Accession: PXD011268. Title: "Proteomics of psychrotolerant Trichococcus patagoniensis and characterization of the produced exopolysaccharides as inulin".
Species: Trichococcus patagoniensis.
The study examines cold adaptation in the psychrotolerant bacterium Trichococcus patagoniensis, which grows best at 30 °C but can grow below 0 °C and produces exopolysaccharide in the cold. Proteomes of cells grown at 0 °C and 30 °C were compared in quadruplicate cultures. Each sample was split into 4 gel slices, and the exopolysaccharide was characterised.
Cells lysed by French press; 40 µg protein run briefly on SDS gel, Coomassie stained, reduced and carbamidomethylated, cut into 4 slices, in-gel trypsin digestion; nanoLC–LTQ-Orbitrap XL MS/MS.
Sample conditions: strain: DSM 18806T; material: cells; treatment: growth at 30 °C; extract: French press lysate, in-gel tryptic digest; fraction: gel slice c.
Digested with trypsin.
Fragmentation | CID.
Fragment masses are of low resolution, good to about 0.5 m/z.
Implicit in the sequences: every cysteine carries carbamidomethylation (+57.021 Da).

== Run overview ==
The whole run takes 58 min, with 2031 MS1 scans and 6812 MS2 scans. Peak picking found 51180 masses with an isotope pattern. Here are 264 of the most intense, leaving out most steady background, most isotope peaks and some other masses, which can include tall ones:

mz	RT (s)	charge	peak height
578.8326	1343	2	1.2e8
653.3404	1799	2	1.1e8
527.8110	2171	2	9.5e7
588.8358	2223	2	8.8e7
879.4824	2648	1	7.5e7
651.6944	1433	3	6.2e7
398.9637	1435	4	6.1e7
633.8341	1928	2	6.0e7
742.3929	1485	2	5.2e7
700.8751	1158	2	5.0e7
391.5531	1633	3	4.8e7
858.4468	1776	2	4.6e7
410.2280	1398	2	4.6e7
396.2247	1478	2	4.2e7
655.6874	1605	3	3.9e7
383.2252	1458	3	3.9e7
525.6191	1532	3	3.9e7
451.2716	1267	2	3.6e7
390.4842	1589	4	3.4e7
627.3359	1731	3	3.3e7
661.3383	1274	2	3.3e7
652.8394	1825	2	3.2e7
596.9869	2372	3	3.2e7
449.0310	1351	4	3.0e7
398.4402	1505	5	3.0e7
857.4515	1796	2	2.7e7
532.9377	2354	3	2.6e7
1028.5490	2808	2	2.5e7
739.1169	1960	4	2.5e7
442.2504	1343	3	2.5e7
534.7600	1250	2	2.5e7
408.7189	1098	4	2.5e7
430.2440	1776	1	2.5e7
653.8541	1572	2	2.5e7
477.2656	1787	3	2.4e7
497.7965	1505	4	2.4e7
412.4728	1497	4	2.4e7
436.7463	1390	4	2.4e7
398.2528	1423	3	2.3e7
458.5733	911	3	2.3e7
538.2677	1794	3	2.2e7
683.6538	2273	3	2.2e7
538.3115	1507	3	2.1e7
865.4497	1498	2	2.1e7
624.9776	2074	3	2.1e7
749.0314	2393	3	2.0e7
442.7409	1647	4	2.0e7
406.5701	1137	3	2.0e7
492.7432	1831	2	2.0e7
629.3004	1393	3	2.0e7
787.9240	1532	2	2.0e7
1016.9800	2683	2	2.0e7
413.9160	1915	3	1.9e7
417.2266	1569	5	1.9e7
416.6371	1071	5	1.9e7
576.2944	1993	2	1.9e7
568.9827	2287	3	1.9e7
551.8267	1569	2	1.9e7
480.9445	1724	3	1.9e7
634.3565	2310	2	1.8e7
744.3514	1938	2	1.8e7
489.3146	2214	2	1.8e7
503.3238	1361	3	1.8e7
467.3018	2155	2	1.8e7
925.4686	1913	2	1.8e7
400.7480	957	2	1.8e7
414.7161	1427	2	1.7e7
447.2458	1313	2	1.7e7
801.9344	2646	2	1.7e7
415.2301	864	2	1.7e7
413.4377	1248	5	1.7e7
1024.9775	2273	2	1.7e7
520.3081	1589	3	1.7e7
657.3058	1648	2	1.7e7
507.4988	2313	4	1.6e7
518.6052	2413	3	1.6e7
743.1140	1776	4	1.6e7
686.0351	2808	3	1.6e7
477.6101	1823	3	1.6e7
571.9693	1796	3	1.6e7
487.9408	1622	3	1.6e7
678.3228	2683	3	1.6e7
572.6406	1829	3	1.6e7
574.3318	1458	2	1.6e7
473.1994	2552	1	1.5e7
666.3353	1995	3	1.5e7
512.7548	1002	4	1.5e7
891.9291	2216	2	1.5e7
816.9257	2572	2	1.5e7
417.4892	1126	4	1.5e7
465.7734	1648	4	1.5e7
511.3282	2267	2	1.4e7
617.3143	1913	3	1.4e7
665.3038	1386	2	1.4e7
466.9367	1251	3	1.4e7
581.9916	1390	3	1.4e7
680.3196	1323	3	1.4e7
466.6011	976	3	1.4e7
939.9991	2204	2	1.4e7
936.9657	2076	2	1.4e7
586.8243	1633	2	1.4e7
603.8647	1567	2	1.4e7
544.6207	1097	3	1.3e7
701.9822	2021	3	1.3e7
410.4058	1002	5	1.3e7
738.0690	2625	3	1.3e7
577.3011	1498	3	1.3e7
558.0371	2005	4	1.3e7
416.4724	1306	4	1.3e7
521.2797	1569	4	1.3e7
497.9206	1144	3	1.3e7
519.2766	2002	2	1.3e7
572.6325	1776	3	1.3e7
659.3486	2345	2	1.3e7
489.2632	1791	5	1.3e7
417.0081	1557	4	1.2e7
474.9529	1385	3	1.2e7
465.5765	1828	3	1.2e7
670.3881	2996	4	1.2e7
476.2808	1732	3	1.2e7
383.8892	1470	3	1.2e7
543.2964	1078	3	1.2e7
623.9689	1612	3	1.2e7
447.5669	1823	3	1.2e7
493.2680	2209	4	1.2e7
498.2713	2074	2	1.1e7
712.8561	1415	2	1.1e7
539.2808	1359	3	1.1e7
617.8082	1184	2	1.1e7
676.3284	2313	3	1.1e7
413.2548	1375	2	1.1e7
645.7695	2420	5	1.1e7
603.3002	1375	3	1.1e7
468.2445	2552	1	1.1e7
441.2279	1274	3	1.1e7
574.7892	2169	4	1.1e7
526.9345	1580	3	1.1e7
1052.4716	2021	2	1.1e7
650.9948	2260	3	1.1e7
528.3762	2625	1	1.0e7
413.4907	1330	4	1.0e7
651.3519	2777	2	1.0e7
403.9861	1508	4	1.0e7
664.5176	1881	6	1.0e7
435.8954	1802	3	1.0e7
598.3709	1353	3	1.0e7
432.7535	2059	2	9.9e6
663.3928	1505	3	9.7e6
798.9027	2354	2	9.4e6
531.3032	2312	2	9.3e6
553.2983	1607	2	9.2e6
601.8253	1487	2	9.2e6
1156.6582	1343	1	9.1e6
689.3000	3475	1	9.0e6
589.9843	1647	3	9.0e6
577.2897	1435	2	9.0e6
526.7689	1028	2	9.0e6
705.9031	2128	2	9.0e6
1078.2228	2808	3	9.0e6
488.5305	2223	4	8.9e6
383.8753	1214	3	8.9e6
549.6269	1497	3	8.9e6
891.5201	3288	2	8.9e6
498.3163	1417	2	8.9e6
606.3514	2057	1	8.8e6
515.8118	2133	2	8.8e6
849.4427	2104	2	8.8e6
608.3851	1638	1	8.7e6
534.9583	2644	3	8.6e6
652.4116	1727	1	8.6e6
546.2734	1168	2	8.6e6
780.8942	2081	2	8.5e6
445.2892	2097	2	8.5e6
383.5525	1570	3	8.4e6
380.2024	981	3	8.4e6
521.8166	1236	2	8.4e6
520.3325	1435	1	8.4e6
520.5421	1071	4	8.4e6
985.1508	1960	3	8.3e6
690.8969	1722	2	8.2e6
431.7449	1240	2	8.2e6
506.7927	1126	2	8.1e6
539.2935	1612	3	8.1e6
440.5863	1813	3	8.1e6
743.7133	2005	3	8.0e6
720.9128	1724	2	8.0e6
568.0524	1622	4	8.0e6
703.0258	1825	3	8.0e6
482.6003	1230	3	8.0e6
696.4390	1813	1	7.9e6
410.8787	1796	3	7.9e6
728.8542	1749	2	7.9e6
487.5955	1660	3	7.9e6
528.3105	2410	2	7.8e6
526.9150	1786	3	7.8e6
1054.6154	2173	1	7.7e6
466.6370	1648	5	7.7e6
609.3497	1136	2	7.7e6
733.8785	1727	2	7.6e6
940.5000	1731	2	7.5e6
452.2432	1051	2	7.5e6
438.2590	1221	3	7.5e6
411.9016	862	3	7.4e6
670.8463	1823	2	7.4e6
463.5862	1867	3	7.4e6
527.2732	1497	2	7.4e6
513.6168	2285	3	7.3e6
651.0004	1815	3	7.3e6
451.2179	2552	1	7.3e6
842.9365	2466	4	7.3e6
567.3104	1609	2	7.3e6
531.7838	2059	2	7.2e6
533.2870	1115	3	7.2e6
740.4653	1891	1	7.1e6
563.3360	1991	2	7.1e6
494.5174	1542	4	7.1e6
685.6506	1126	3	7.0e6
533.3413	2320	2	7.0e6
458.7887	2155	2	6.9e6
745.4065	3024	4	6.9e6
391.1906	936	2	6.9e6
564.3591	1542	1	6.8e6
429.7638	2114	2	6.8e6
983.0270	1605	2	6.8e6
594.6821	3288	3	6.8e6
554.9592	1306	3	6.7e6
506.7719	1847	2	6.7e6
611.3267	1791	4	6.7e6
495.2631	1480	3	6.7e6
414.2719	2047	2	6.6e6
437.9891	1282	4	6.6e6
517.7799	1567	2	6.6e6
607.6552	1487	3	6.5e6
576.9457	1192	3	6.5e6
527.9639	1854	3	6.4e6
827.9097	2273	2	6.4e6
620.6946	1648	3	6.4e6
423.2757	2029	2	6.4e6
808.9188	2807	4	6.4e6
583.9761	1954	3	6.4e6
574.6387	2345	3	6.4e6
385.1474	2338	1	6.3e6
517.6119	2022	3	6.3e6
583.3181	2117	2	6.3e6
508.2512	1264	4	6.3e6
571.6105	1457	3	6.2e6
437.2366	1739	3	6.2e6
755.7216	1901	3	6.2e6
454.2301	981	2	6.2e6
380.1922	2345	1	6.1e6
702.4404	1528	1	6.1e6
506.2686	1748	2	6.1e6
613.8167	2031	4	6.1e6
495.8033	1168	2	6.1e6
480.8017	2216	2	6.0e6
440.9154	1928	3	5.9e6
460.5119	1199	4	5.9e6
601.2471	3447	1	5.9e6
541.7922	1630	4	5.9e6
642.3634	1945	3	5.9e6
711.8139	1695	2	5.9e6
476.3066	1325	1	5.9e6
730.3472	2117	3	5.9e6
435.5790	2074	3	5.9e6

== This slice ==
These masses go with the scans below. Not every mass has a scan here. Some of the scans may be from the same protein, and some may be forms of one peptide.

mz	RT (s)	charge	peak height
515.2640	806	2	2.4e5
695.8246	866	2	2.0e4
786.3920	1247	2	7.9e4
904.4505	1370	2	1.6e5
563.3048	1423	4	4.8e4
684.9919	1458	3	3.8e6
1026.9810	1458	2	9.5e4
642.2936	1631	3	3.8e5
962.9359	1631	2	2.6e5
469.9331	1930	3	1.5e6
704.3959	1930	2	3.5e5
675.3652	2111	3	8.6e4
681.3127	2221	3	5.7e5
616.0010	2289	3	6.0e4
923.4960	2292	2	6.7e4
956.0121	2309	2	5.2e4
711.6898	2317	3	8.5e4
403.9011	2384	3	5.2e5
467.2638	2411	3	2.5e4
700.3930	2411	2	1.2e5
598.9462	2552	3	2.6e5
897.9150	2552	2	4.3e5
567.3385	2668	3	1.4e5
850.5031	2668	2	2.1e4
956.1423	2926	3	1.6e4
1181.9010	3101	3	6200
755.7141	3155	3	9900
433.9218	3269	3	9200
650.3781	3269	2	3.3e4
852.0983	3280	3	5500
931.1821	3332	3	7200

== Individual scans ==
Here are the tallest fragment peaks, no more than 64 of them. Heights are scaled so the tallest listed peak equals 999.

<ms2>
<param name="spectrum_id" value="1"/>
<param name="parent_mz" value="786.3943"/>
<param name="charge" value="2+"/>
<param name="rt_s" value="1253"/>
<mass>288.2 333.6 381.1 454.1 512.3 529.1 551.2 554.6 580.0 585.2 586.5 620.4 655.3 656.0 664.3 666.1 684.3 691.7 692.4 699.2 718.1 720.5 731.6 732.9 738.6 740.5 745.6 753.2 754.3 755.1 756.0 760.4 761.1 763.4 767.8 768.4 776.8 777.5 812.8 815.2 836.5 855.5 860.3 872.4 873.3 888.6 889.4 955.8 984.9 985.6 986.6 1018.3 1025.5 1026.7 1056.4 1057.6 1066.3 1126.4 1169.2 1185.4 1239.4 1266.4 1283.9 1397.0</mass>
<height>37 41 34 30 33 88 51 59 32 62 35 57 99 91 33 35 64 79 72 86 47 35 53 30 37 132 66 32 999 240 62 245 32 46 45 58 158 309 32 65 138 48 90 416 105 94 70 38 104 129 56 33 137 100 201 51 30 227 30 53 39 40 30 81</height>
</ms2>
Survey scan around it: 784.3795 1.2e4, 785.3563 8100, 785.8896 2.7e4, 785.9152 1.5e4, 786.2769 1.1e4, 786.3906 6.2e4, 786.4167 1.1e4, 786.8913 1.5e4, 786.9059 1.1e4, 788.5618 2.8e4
First choice: M[Oxidation]NALTHEEATAVIR (confidence 90%) / TSVNIAIGCTGGQHR picked at isotope +1 (confidence 5%)
The fragments do not clearly separate these candidates.
Peaks accounted for (best match): 777.5 precursor-18^2+; 1126.4 y10; 1025.5 y9; 888.6 y8; 656.0 y12^2+; 529.1 b5-18; 699.2 b13^2+; 684.3 b6; 620.4 y11^2+; 1185.4 b11; 1266.4 b12-18; 288.2 y2

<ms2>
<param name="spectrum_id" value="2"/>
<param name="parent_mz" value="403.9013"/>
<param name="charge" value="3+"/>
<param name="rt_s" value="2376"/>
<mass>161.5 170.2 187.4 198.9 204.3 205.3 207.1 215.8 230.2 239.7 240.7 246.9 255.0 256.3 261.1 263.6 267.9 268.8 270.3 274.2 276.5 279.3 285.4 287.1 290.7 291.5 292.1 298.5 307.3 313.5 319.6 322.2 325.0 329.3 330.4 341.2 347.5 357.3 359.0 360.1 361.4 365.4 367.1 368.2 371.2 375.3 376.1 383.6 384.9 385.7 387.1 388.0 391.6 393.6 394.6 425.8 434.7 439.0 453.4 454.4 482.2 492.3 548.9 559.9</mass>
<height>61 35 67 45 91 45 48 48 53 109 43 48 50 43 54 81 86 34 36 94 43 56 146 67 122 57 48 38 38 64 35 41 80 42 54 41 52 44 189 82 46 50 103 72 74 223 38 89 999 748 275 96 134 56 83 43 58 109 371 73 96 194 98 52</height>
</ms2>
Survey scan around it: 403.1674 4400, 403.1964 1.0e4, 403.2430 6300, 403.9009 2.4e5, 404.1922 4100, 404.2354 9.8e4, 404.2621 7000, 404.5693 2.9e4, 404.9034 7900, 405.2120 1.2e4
First choice: no confident match

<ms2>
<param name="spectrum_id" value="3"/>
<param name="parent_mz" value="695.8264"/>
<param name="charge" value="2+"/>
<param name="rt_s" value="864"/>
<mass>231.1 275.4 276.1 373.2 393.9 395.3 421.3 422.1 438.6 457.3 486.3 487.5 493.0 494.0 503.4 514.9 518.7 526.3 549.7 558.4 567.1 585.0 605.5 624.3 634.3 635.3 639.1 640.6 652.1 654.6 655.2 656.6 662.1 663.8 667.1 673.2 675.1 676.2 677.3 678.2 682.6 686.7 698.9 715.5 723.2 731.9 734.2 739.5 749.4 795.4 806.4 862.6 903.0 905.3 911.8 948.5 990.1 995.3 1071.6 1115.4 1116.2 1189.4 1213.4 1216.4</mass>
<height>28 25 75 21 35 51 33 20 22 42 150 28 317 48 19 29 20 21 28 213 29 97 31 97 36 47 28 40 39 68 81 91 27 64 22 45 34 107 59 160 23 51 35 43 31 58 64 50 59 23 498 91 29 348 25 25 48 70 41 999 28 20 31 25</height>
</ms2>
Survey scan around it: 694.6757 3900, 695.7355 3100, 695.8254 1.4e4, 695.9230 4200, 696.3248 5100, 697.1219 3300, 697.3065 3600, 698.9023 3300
First choice: M[Oxidation]QPIVGSM[Oxidation]NPER (confidence 99%)
Peaks accounted for: 1115.4 y10; 806.4 y7; 905.3 y8; 558.4 y10^2+; 486.3 b4; 624.3 b6-18; 276.1 b2; 749.4 y6; 1116.2 y10 isotope; 373.2 b3

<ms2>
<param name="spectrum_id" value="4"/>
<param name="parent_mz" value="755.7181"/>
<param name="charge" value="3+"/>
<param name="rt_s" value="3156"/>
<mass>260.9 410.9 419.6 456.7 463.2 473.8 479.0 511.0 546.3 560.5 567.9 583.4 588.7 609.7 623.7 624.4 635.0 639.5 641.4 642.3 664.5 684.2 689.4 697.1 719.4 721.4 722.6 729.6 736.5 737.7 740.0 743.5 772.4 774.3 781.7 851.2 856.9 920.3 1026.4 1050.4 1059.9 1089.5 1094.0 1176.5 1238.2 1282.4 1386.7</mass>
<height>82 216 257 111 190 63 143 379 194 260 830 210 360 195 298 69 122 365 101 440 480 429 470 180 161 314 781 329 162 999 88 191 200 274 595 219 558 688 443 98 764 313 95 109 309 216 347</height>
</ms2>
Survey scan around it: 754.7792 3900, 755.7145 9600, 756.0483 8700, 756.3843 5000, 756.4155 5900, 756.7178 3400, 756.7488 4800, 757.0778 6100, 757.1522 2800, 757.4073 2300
First choice: no confident match

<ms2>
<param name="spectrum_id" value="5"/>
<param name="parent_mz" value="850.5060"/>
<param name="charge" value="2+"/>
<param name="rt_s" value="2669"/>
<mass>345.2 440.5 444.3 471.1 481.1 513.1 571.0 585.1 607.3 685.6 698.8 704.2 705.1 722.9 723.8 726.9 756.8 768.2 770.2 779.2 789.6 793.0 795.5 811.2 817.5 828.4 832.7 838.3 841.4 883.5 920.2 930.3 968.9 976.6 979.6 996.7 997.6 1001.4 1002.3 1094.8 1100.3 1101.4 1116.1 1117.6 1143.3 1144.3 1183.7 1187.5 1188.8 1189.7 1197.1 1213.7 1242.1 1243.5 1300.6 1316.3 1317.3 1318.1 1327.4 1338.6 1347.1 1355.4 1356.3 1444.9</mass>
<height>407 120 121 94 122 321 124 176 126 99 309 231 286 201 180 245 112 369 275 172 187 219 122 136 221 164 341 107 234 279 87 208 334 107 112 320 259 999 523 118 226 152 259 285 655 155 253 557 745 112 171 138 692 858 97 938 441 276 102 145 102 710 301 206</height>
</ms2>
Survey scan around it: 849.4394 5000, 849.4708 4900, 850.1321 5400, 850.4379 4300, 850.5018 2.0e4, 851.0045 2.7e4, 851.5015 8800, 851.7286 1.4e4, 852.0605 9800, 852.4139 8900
First choice: AAIKEADALLFVLPTK (confidence 99%)
Peaks accounted for: 1001.4 y9; 1316.3 y12; 1355.4 b13; 1143.3 b11; 1187.5 y11; 1002.3 y9 isotope; 1317.3 y12 isotope; 345.2 y3; 513.1 b5; 1356.3 b13 isotope; 770.2 b8; 726.9 b14^2+; 841.4 precursor-18^2+; 704.2 y6; 817.5 y7; 930.3 y8; 1444.9 y13; 722.9 y13^2+; 779.2 y14^2+; 1144.3 b11 isotope; 1338.6 b13-17

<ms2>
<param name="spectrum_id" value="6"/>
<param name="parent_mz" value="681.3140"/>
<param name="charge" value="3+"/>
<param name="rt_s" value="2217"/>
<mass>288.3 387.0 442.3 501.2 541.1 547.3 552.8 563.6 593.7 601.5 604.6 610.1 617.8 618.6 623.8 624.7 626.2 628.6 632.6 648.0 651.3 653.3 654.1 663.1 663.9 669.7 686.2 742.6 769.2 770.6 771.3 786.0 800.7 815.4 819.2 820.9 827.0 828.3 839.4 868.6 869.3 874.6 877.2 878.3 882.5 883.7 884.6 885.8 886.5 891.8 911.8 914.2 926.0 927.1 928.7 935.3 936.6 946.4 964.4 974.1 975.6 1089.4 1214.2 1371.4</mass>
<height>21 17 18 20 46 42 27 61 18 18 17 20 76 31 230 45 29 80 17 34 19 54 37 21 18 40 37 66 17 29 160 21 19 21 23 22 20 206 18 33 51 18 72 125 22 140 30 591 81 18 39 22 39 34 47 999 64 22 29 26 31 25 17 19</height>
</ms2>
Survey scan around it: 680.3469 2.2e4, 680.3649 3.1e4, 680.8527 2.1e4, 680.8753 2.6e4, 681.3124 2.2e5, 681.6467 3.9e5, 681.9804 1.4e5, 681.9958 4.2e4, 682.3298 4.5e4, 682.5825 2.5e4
First choice: TAVDNGIDYFDHADIYGR (confidence 99%)
Peaks accounted for: 935.3 y16^2+; 885.8 y15^2+; 828.3 y14^2+; 771.3 y13^2+; 653.3 b7-18; 547.3 y9^2+; 946.4 y8; 501.2 b5

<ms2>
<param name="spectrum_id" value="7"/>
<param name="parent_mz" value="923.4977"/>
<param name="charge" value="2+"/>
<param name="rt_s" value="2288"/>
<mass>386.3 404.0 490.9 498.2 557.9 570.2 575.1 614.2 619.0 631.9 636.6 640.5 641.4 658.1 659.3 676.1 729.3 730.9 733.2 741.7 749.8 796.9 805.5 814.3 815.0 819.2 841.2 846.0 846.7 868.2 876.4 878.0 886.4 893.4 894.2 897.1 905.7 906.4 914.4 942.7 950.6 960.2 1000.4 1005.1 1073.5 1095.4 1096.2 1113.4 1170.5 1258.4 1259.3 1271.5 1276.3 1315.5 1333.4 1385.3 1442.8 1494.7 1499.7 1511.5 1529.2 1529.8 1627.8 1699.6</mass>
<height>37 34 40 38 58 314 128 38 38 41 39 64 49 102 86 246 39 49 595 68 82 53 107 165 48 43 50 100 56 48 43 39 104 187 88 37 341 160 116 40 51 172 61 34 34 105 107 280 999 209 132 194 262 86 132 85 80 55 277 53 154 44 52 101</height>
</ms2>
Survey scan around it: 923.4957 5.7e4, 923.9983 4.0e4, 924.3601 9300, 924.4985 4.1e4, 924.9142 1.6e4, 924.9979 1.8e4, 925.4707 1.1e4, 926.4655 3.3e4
First choice: AFQGGNTPLNIYGPVGIK (confidence 99%)
Peaks accounted for: 1170.5 y11; 733.2 y7; 570.2 y6; 1113.4 b11; 1499.7 y15; 1276.3 b12; 676.1 b7; 1258.4 b12-18; 1271.5 y12; 960.2 y9; 814.3 y16^2+; 1259.3 b12-18 isotope; 1333.4 b13; 575.1 b6; 914.4 precursor-18^2+; 1096.2 b11-17; 805.5 y16-18^2+; 1095.4 b11-18; 886.4 b9; 658.1 b7-18; 1699.6 b17; 1315.5 b13-18; 659.3 b7-17; 1385.3 y13; 1442.8 y14; 1000.4 b10; 557.9 b6-17; 1511.5 b15-18; 1627.8 y16; 868.2 b9-18; 404.0 b4; 1073.5 y10

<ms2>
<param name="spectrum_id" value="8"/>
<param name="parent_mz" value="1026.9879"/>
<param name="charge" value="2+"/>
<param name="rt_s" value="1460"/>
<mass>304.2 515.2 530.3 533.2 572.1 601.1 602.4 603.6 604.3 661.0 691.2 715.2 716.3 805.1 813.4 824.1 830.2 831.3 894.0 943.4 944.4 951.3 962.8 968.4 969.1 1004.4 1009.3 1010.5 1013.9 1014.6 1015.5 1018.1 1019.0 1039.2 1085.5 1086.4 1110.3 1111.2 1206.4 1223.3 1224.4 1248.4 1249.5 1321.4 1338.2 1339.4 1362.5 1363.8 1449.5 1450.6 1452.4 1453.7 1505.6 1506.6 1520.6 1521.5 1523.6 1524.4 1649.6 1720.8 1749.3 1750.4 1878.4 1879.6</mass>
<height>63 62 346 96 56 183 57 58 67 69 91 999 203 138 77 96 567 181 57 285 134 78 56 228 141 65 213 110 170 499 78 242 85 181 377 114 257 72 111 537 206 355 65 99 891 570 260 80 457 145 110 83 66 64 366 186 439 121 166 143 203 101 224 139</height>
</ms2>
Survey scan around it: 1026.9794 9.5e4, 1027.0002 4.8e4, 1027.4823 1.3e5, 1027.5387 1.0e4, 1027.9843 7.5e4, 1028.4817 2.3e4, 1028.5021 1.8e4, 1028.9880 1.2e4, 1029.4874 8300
First choice: KGFAEASNYAAIDNAPEER (confidence 99%)
Peaks accounted for: 715.2 y6; 1338.2 b13; 1339.4 b13 isotope; 830.2 y7; 1223.3 b12; 1014.6 y9; 1449.5 y13; 1523.6 b15; 1085.5 y10; 1520.6 y14; 1248.4 y11; 530.3 y4; 943.4 y8; 1362.5 y12; 1110.3 b11; 1018.1 precursor-18^2+; 968.4 b9; 1224.4 b12 isotope; 716.3 y6 isotope; 1521.5 y14 isotope; 601.1 y5; 1039.2 b10; 831.3 y7 isotope; 1649.6 y15; 1450.6 y13 isotope; 1720.8 y16; 805.1 b8; 944.4 y8 isotope; 1524.4 b15 isotope; 1086.4 y10 isotope; 1206.4 b12-17; 1452.4 b14; 1321.4 b13-17; 533.2 b5; 691.2 b7; 951.3 b9-17; 1015.5 y9 isotope; 813.4 y7-17; 1111.2 b11 isotope; 604.3 b6; 1505.6 b15-18; 1249.5 y11 isotope; 304.2 y2; 515.2 b5-18; 962.8 y18^2+

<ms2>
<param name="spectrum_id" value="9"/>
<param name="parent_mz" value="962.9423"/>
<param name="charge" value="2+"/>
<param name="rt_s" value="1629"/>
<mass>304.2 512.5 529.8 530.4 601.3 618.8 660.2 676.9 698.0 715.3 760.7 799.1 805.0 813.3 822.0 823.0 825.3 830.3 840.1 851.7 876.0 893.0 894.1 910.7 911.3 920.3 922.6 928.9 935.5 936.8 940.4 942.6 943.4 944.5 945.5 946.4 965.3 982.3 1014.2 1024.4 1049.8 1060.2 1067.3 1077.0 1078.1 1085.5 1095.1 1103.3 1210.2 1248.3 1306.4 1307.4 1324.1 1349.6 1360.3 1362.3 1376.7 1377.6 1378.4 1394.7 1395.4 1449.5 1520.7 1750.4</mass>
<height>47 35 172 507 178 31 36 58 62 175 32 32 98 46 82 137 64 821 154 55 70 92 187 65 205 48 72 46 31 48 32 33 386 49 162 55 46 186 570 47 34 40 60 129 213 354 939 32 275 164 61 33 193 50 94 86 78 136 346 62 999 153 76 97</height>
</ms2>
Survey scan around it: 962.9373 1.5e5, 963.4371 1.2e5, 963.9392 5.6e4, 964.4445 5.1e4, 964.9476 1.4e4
Against scan 8, the neutral mass is about 128.09 Da lighter. Recurring here: that scan's y7, y8, y9, y10, y11, y12, y13 and y14. Moved by the same mass: scan 8's b9 to 840.1 (b8 here), b10 to 911.3 (b9 here), b11 to 982.3 (b10 here), b12 to 1095.1 (b11 here), b13 to 1210.2 (b12 here).
First choice: GFAEASNYAAIDNAPEER (confidence 99%)
Peaks accounted for: 1395.4 b14; 1095.1 b11; 830.3 y7; 1014.2 y9; 530.4 y4; 943.4 y8; 1085.5 y10; 1378.4 b14-17; 1210.2 b12; 911.3 b9; 1324.1 b13; 894.1 b9-17; 982.3 b10; 601.3 y5; 715.3 y6; 1248.3 y11; 840.1 b8; 1449.5 y13; 823.0 b8-17; 1377.6 b14-18; 1750.4 b17; 1362.3 y12; 822.0 b8-18; 1520.7 y14; 825.3 y15^2+; 1306.4 b13-18; 851.7 y16-18^2+; 944.5 y8 isotope; 304.2 y2; 965.3 b10-17; 660.2 b7-17; 760.7 y14^2+

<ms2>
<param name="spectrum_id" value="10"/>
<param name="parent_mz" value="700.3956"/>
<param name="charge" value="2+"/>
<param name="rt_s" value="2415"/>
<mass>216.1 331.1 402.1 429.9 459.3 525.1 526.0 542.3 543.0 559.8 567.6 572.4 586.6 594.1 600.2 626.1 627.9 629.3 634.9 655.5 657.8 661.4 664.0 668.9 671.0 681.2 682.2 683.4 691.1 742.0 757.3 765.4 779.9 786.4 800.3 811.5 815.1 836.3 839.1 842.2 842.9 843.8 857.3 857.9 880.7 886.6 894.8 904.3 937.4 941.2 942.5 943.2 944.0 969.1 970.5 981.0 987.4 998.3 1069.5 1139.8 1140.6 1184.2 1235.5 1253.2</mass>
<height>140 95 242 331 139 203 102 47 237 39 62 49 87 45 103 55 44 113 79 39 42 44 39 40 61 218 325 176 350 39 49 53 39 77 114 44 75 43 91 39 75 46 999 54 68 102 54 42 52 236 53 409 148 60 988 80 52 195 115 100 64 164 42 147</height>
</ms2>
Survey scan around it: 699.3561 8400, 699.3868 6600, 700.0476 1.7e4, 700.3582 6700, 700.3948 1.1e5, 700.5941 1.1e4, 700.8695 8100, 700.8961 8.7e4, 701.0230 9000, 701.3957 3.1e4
First choice: NTDVIGVELGAALK (confidence 99%)
Peaks accounted for: 857.3 y9; 970.5 y10; 691.1 precursor-18^2+; 429.9 b4; 682.2 b7-17; 402.1 y4; 543.0 b5; 941.2 b9; 681.2 b7-18; 525.1 b5-18; 998.3 b10; 683.4 b7-17 isotope; 1184.2 y12; 216.1 b2; 459.3 y5; 1069.5 y11 or b11; 800.3 y8; 600.2 b6; 331.1 y3; 572.4 y6; 1235.5 b13-18

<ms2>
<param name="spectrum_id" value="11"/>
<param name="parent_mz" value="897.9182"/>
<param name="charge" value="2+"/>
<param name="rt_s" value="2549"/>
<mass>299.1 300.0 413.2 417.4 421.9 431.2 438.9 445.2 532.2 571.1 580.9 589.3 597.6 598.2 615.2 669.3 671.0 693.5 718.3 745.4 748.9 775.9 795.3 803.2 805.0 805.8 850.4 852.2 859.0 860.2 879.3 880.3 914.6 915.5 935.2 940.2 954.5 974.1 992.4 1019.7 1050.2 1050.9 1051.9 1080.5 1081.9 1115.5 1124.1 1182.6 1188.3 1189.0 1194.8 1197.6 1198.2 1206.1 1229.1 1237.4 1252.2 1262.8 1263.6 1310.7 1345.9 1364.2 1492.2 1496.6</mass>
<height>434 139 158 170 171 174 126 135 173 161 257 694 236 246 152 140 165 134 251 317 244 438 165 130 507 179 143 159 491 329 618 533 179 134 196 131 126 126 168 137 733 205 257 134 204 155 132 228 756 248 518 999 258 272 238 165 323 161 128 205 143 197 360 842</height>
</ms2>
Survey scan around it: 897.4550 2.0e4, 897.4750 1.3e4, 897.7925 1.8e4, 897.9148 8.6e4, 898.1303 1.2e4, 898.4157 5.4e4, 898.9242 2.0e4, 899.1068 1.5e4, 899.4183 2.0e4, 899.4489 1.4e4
First choice: NAIWLFDCGEGTQQR (confidence 99%)
Peaks accounted for: 1197.6 y10; 1496.6 y12; 1050.2 y9; 589.3 y5; 299.1 b3; 745.4 b6; 718.3 y6; 598.2 b5; 748.9 y12^2+; 1310.7 y11; 935.2 y8; 431.2 y3; 532.2 y4; 413.2 y3-18; 1263.6 b11

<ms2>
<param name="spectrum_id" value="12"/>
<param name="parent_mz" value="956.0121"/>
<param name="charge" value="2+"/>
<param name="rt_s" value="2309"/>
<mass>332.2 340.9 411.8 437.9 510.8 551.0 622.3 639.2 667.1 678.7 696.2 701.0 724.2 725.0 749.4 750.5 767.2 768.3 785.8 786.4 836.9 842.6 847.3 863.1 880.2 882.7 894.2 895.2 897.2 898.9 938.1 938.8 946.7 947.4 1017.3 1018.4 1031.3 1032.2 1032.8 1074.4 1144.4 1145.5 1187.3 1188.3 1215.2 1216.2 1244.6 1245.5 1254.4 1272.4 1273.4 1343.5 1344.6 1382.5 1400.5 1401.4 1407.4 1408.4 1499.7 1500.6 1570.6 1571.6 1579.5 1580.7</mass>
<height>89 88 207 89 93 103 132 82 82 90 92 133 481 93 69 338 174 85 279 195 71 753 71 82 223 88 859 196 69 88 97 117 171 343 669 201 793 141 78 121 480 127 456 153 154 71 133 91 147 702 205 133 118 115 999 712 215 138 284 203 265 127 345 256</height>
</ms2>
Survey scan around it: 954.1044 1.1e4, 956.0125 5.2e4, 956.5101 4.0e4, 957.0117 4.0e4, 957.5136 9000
First choice: NIIAVGAGALHGLGYGDNAK (confidence 99%)
Peaks accounted for: 1400.5 y15; 894.2 y9; 1031.3 y10; 842.6 y18^2+; 1401.4 y15 isotope; 1272.4 y13; 1017.3 b11; 724.2 y7; 1144.4 y11; 1579.5 b17; 750.5 y16^2+; 1499.7 y16; 785.8 y17^2+; 1570.6 y17; 1580.7 b17 isotope; 880.2 b10; 1273.4 y13 isotope; 1500.6 y16 isotope; 1018.4 b11 isotope; 895.2 y9 isotope; 767.2 b9; 946.7 precursor-18^2+; 1254.4 y13-18; 1032.2 y10 isotope; 1343.5 y14; 1244.6 b14; 622.3 b7-17; 1145.5 y11 isotope; 1571.6 y17 isotope; 1074.4 b12; 1344.6 y14 isotope; 551.0 b6-17; 725.0 y7 isotope; 696.2 b8; 1245.5 b14 isotope; 340.9 b3; 898.9 y19^2+; 768.3 b9 isotope; 667.1 y6; 639.2 b7; 847.3 b18^2+; 749.4 b9-18

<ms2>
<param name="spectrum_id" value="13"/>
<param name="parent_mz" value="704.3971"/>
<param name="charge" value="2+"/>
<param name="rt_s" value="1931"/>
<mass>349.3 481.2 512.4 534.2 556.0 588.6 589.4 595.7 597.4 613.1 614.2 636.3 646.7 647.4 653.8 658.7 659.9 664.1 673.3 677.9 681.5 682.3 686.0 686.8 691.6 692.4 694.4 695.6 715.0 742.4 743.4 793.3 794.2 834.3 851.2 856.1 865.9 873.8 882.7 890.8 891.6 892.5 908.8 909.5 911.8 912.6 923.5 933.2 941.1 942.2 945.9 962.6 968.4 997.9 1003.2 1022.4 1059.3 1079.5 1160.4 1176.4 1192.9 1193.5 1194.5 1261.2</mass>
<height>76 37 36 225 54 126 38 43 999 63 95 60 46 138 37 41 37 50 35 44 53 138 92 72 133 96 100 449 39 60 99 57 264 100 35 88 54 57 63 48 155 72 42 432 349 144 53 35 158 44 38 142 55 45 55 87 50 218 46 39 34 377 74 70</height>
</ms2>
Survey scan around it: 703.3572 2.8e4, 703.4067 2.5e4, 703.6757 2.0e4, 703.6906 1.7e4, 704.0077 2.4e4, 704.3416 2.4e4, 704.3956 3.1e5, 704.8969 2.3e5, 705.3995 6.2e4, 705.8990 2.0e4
First choice: TINGLDFIGKTTK (confidence 99%)
Peaks accounted for: 597.4 y11^2+; 695.6 precursor-18^2+; 909.5 y8; 1193.5 y11; 794.2 y7; 534.2 y5; 1079.5 y10; 647.4 y6; 743.4 b7-18; 614.2 b6; 1022.4 y9; 349.3 y3; 1194.5 y11 isotope; 1059.3 b10; 1160.4 b11; 481.2 b5-18; 653.8 y12^2+

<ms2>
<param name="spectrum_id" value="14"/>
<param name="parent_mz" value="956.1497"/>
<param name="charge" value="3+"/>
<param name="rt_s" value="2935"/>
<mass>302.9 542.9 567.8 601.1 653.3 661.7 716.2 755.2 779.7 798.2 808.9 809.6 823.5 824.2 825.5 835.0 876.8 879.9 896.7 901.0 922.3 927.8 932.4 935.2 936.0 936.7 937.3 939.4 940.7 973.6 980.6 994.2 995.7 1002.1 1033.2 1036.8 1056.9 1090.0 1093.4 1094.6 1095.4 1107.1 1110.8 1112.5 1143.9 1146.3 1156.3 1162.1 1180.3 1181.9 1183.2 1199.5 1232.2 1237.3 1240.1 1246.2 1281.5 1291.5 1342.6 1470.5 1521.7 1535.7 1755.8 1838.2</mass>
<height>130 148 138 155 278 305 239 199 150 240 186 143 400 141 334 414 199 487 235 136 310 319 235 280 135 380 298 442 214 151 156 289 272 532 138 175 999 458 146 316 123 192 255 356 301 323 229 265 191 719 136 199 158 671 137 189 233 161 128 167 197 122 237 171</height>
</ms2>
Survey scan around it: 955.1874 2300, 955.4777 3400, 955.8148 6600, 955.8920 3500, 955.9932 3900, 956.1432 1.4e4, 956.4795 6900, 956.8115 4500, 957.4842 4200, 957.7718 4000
First choice: IGN[Deamidated]GYFGVIAGPCSVEGEEQIISIAQR picked at isotope +1 (confidence 35%) / LYCDEQSSKFINGVLSNLIPKTENP (confidence 10%)
Peaks accounted for (best match): 1090.0 b21^2+; 936.7 y17^2+; 1146.3 b22^2+; 922.3 b9; 653.3 b6; 1107.1 y21^2+; 809.6 b8

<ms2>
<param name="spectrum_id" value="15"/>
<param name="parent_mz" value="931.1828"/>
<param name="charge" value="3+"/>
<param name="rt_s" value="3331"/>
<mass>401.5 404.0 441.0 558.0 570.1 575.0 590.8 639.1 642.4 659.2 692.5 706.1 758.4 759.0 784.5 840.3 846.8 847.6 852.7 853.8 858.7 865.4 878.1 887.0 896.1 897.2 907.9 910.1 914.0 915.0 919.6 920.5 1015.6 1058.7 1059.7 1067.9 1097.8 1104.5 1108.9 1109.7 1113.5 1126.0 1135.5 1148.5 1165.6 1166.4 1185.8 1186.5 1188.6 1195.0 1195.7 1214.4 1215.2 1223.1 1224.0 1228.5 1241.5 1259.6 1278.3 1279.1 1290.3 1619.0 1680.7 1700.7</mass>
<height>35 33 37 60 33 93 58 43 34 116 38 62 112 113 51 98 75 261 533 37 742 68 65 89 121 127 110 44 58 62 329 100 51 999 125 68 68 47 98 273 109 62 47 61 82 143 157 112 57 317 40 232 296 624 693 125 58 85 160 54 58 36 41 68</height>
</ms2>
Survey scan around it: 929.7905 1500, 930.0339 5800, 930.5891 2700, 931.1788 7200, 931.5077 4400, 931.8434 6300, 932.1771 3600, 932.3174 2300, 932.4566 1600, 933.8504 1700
Against scan 7, the neutral mass is about 945.55 Da heavier. Shared peaks include scan 7's b4, b6 and b11.
First choice: AFQGGNTPLNIYGPVGIKEFVLTSLR (confidence 90%)
Peaks accounted for: 1058.7 y19^2+; 858.7 y24^3+; 1223.1 y23^2+; 852.7 y24-18^3+; 1195.0 y22^2+; 1214.4 y23-18^2+; 1278.3 y24-18^2+; 1185.8 y22-18^2+; 1166.4 y21^2+; 659.2 b7-17; 758.4 y14^2+; 907.9 y25^3+; 1113.5 b11; 1108.9 y20^2+; 840.3 y15^2+; 575.0 b6; 1259.6 b12-17; 404.0 b4

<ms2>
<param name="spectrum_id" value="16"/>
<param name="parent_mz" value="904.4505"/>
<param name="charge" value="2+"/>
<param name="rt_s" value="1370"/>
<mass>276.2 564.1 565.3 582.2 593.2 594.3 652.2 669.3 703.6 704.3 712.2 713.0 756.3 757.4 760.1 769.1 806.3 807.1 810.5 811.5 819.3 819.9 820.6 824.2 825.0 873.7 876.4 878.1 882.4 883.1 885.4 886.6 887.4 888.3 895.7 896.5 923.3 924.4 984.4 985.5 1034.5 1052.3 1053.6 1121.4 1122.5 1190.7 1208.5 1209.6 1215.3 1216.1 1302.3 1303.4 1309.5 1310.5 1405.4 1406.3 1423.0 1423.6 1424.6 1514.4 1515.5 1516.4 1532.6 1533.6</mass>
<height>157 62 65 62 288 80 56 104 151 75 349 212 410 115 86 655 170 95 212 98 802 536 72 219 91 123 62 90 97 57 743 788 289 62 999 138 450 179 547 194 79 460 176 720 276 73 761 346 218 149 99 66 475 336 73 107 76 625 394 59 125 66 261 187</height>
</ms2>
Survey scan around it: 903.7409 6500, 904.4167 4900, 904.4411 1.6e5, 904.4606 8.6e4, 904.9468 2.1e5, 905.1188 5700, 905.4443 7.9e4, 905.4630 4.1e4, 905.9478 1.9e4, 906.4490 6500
First choice: GITINTSHVEYSTETR (confidence 99%)
Peaks accounted for: 895.7 precursor-18^2+; 819.3 y14^2+; 1208.5 y10; 885.4 y7; 1121.4 y9; 769.1 y13^2+; 1423.6 y12; 984.4 y8; 1309.5 y11; 1052.3 b10; 923.3 b9; 756.3 y6; 1424.6 y12 isotope; 712.2 y12^2+; 1209.6 y10 isotope; 1310.5 y11 isotope; 593.2 y5; 1122.5 y9 isotope; 1532.6 b14; 824.2 b8; 1215.3 b11; 810.5 y14-18^2+; 985.5 y8 isotope; 1533.6 b14 isotope; 924.4 b9 isotope; 806.3 b8-18; 276.2 y2; 1216.1 b11 isotope; 1515.5 b14-17; 757.4 y6 isotope; 669.3 b7-18; 1302.3 b12; 825.0 b8 isotope; 594.3 y5 isotope; 1034.5 b10-18; 1405.4 y12-18; 1516.4 b14-17 isotope; 1303.4 b12 isotope; 876.4 y15^2+; 582.2 b6-18; 1514.4 b14-18

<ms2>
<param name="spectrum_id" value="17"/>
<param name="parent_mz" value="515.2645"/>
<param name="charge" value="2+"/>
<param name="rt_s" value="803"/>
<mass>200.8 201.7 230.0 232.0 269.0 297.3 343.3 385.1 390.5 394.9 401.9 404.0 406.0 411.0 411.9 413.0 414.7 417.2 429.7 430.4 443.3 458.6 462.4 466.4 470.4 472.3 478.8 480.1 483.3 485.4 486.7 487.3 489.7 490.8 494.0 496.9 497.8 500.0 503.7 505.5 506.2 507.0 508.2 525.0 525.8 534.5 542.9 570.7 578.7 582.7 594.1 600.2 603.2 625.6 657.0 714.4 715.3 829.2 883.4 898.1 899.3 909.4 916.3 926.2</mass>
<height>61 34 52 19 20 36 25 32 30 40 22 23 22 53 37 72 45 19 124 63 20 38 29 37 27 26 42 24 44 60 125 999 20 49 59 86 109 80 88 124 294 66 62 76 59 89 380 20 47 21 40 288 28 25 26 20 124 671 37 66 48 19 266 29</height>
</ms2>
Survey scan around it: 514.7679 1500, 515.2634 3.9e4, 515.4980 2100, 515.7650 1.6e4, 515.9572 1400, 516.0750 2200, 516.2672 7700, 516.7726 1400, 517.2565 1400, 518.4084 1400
First choice: ISNDIPNEK (confidence 99%)
Peaks accounted for: 487.3 y4; 829.2 y7; 542.9 b5; 506.2 precursor-18^2+; 600.2 y5; 916.3 y8; 715.3 y6; 413.0 b4-17; 899.3 y8-17; 883.4 b8

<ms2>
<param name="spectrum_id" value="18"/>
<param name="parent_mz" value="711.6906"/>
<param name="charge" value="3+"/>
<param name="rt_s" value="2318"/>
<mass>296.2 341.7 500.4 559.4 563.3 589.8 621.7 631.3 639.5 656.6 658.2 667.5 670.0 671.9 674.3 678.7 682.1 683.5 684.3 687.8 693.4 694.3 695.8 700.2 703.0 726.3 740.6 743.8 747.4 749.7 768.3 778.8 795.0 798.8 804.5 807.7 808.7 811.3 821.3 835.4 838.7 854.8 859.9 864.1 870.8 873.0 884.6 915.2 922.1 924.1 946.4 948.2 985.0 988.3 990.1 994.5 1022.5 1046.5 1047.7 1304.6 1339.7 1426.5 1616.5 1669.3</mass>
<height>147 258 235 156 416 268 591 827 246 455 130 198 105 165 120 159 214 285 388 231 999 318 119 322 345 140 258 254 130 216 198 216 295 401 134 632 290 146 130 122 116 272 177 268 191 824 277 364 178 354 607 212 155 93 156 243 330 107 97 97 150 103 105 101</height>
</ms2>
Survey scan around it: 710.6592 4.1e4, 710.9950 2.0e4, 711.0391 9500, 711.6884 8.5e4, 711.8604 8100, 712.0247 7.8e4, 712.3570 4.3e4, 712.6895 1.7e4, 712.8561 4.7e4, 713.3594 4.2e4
First choice: QLFEEM[Oxidation]TIHNSLDLVAEK (confidence 99%)
Peaks accounted for: 873.0 y15^2+; 946.4 y16^2+; 563.3 y10^2+; 864.1 y15-18^2+; 743.8 y13^2+; 778.8 b13-18^2+; 559.4 y5; 985.0 b17-18^2+; 1339.7 y12; 835.4 b14-18^2+; 674.3 y6; 988.3 y9

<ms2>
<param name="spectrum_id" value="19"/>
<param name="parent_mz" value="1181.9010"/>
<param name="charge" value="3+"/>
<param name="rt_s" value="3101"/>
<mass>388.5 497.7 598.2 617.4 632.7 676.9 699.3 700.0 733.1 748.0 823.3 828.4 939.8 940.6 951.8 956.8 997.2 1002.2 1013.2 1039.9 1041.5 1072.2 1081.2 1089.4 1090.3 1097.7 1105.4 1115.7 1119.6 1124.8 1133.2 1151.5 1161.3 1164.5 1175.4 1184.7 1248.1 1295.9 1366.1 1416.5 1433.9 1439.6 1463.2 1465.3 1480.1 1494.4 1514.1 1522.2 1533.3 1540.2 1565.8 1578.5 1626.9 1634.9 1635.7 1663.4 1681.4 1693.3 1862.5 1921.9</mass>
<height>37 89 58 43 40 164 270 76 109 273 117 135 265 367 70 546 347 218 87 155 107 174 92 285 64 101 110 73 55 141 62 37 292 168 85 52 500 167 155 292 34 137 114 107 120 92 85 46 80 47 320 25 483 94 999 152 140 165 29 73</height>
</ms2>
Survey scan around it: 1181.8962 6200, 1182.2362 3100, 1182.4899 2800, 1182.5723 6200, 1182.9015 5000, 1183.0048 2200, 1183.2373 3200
First choice: TLTTSEALFKELETVQETGVAMDNEECEIGAK (confidence 90%)
Peaks accounted for: 1635.7 b29^2+; 1248.1 b23^2+; 940.6 y17^2+; 1089.4 b20^2+; 1002.2 b18-18^2+; 1295.9 b24-18^2+; 676.9 y6; 1366.1 y12; 1039.9 b19^2+; 1663.4 b30^2+ or b15; 1124.8 b21^2+; 1105.4 y20^2+; 733.1 y13^2+; 1465.3 y13; 1514.1 b27^2+; 1115.7 b21-18^2+; 951.8 b17-18^2+; 1522.2 y14; 1433.9 b26^2+; 1862.5 y17-18; 1578.5 b28^2+

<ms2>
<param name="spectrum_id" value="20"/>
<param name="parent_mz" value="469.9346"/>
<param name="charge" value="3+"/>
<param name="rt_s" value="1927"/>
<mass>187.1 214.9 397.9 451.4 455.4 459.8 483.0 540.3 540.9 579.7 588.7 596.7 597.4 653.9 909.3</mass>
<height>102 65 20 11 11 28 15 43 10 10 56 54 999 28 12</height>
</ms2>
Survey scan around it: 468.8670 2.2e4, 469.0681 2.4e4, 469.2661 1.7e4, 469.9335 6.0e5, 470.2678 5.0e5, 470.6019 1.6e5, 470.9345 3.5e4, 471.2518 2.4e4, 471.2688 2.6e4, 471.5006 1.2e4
First choice: TINGLDFIGKTTK (confidence 90%)
Peaks accounted for: 597.4 y11^2+; 187.1 a2; 540.3 y10^2+; 653.9 y12^2+

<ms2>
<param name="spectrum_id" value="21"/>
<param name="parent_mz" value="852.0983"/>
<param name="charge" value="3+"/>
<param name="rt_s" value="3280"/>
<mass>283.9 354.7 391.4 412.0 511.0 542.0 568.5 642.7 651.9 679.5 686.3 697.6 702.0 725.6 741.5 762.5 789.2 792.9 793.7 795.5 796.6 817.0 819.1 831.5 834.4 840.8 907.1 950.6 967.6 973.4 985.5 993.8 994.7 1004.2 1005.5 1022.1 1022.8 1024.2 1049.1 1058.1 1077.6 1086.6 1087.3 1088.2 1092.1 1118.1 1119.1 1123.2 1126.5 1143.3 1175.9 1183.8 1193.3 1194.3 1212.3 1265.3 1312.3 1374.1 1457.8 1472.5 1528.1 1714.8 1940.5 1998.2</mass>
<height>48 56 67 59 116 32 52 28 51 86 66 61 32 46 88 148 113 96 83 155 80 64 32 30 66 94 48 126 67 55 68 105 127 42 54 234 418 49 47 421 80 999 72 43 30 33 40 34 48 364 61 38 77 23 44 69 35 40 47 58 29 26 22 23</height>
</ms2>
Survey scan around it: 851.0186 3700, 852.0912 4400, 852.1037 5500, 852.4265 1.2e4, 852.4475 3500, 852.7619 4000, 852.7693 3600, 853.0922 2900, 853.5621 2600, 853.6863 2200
First choice: VAVLGAGSWGTALSMVLDENGHDVR (confidence 90%)
Peaks accounted for: 1086.6 y21^2+; 1058.1 y20^2+; 1022.8 y19^2+; 1143.3 y22^2+; 795.5 y23^3+; 762.5 y22^3+; 950.6 y17^2+; 993.8 y18^2+; 679.5 y6-18; 1077.6 y21-18^2+; 686.3 y12^2+; 1049.1 y20-18^2+

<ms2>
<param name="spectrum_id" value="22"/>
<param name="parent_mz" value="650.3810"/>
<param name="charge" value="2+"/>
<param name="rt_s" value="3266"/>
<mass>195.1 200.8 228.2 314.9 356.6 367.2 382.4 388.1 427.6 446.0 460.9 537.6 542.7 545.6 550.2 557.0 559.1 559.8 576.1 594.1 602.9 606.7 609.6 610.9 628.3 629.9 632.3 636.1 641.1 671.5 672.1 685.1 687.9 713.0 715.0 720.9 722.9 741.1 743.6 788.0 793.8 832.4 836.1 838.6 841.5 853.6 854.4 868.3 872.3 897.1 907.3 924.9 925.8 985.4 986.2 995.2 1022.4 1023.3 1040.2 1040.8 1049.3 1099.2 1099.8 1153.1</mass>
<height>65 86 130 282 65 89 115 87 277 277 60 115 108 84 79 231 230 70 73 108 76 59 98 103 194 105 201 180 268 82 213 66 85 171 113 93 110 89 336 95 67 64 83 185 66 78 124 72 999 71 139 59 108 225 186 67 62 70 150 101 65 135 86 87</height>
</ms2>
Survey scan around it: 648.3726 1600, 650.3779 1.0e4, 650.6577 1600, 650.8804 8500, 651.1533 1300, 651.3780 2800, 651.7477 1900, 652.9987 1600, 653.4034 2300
First choice: SLNIEAIIADIK (confidence 99%)
Peaks accounted for: 872.3 y8; 743.6 y7; 314.9 b3; 446.0 y4; 641.1 precursor-18^2+; 557.0 b5; 559.1 y5; 985.4 y9; 672.1 y6; 628.3 b6; 1040.2 b10; 907.3 b9-18; 1099.2 y10; 854.4 b8; 741.1 b7; 200.8 b2; 836.1 b8-18; 550.2 y10^2+; 1023.3 b10-17; 1022.4 b10-18; 606.7 y11^2+

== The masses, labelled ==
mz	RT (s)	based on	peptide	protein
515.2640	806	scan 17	ISNDIPNEK	Glycosyltransferase involved in cell wall biosynthesis (A0A2T5IQ42)
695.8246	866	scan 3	M[Oxidation]QPIVGSM[Oxidation]NPER	Putative oxidoreductase (A0A2T5IJK2)
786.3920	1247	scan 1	M[Oxidation]NALTHEEATAVIR	Putative oxidoreductase (A0A2T5IJK2)
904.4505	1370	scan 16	GITINTSHVEYSTETR	tuf
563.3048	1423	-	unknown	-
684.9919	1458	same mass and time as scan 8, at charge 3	KGFAEASNYAAIDNAPEER	tuf
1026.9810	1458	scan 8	KGFAEASNYAAIDNAPEER	tuf
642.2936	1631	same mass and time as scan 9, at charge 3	GFAEASNYAAIDNAPEER	tuf
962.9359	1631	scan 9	GFAEASNYAAIDNAPEER	tuf
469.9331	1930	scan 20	TINGLDFIGKTTK	rnz
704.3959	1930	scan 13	TINGLDFIGKTTK	rnz
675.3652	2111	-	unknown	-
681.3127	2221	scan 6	TAVDNGIDYFDHADIYGR	Putative oxidoreductase (A0A2T5IJK2)
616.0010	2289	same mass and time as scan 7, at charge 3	AFQGGNTPLNIYGPVGIK	rnz
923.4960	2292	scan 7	AFQGGNTPLNIYGPVGIK	rnz
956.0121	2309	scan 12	NIIAVGAGALHGLGYGDNAK	gpsA
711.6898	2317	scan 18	QLFEEM[Oxidation]TIHNSLDLVAEK	Glycosyltransferase involved in cell wall biosynthesis (A0A2T5IQ42)
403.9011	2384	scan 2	unknown	-
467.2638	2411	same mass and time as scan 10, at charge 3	NTDVIGVELGAALK	gpsA
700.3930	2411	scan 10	NTDVIGVELGAALK	gpsA
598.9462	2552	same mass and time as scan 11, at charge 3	NAIWLFDCGEGTQQR	rnz
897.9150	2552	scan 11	NAIWLFDCGEGTQQR	rnz
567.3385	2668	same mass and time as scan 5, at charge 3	AAIKEADALLFVLPTK	gpsA
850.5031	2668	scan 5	AAIKEADALLFVLPTK	gpsA
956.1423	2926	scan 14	IGN[Deamidated]GYFGVIAGPCSVEGEEQIISIAQR picked at isotope +1 (only a guess)	3-deoxy-D-arabinoheptulosonate-7-phosphate synthase (A0A2T5IN00), if the peptide is right
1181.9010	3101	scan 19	TLTTSEALFKELETVQETGVAMDNEECEIGAK	Glycerol operon regulatory protein (A0A2T5ICQ7)
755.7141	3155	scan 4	unknown	-
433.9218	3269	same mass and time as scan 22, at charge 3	SLNIEAIIADIK	rplL
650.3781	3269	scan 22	SLNIEAIIADIK	rplL
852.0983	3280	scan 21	VAVLGAGSWGTALSMVLDENGHDVR	gpsA
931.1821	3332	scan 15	AFQGGNTPLNIYGPVGIKEFVLTSLR	rnz

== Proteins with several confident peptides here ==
- Scans 1, 3 and 6: 3 peptides of Putative oxidoreductase (C8U37_11191, A0A2T5IJK2). These scans cover residues 23-54 and 267-278 of its 307 residues.
- Scans 5, 10, 12 and 21: 4 peptides of Glycerol-3-phosphate dehydrogenase [NAD(P)+] (gpsA, A0A2T5IME9). These scans cover residues 5-29, 68-83 and 182-215 of its 348 residues.
- Scans 7, 11, 13, 15 and 20: 4 peptides of Ribonuclease Z (rnz, A0A2T5IKC1). These scans cover residues 31-45, 80-105 and 191-203 of its 309 residues.
- Scans 8, 9 and 16: 3 peptides of Elongation factor Tu (tuf, A0A2T5IP87). These scans cover residues 39-57 and 60-75 of its 395 residues.
- Scans 17 and 18: 2 peptides of Glycosyltransferase involved in cell wall biosynthesis (C8U37_10241, A0A2T5IQ42). These scans cover residues 129-137 and 326-343 of its 349 residues.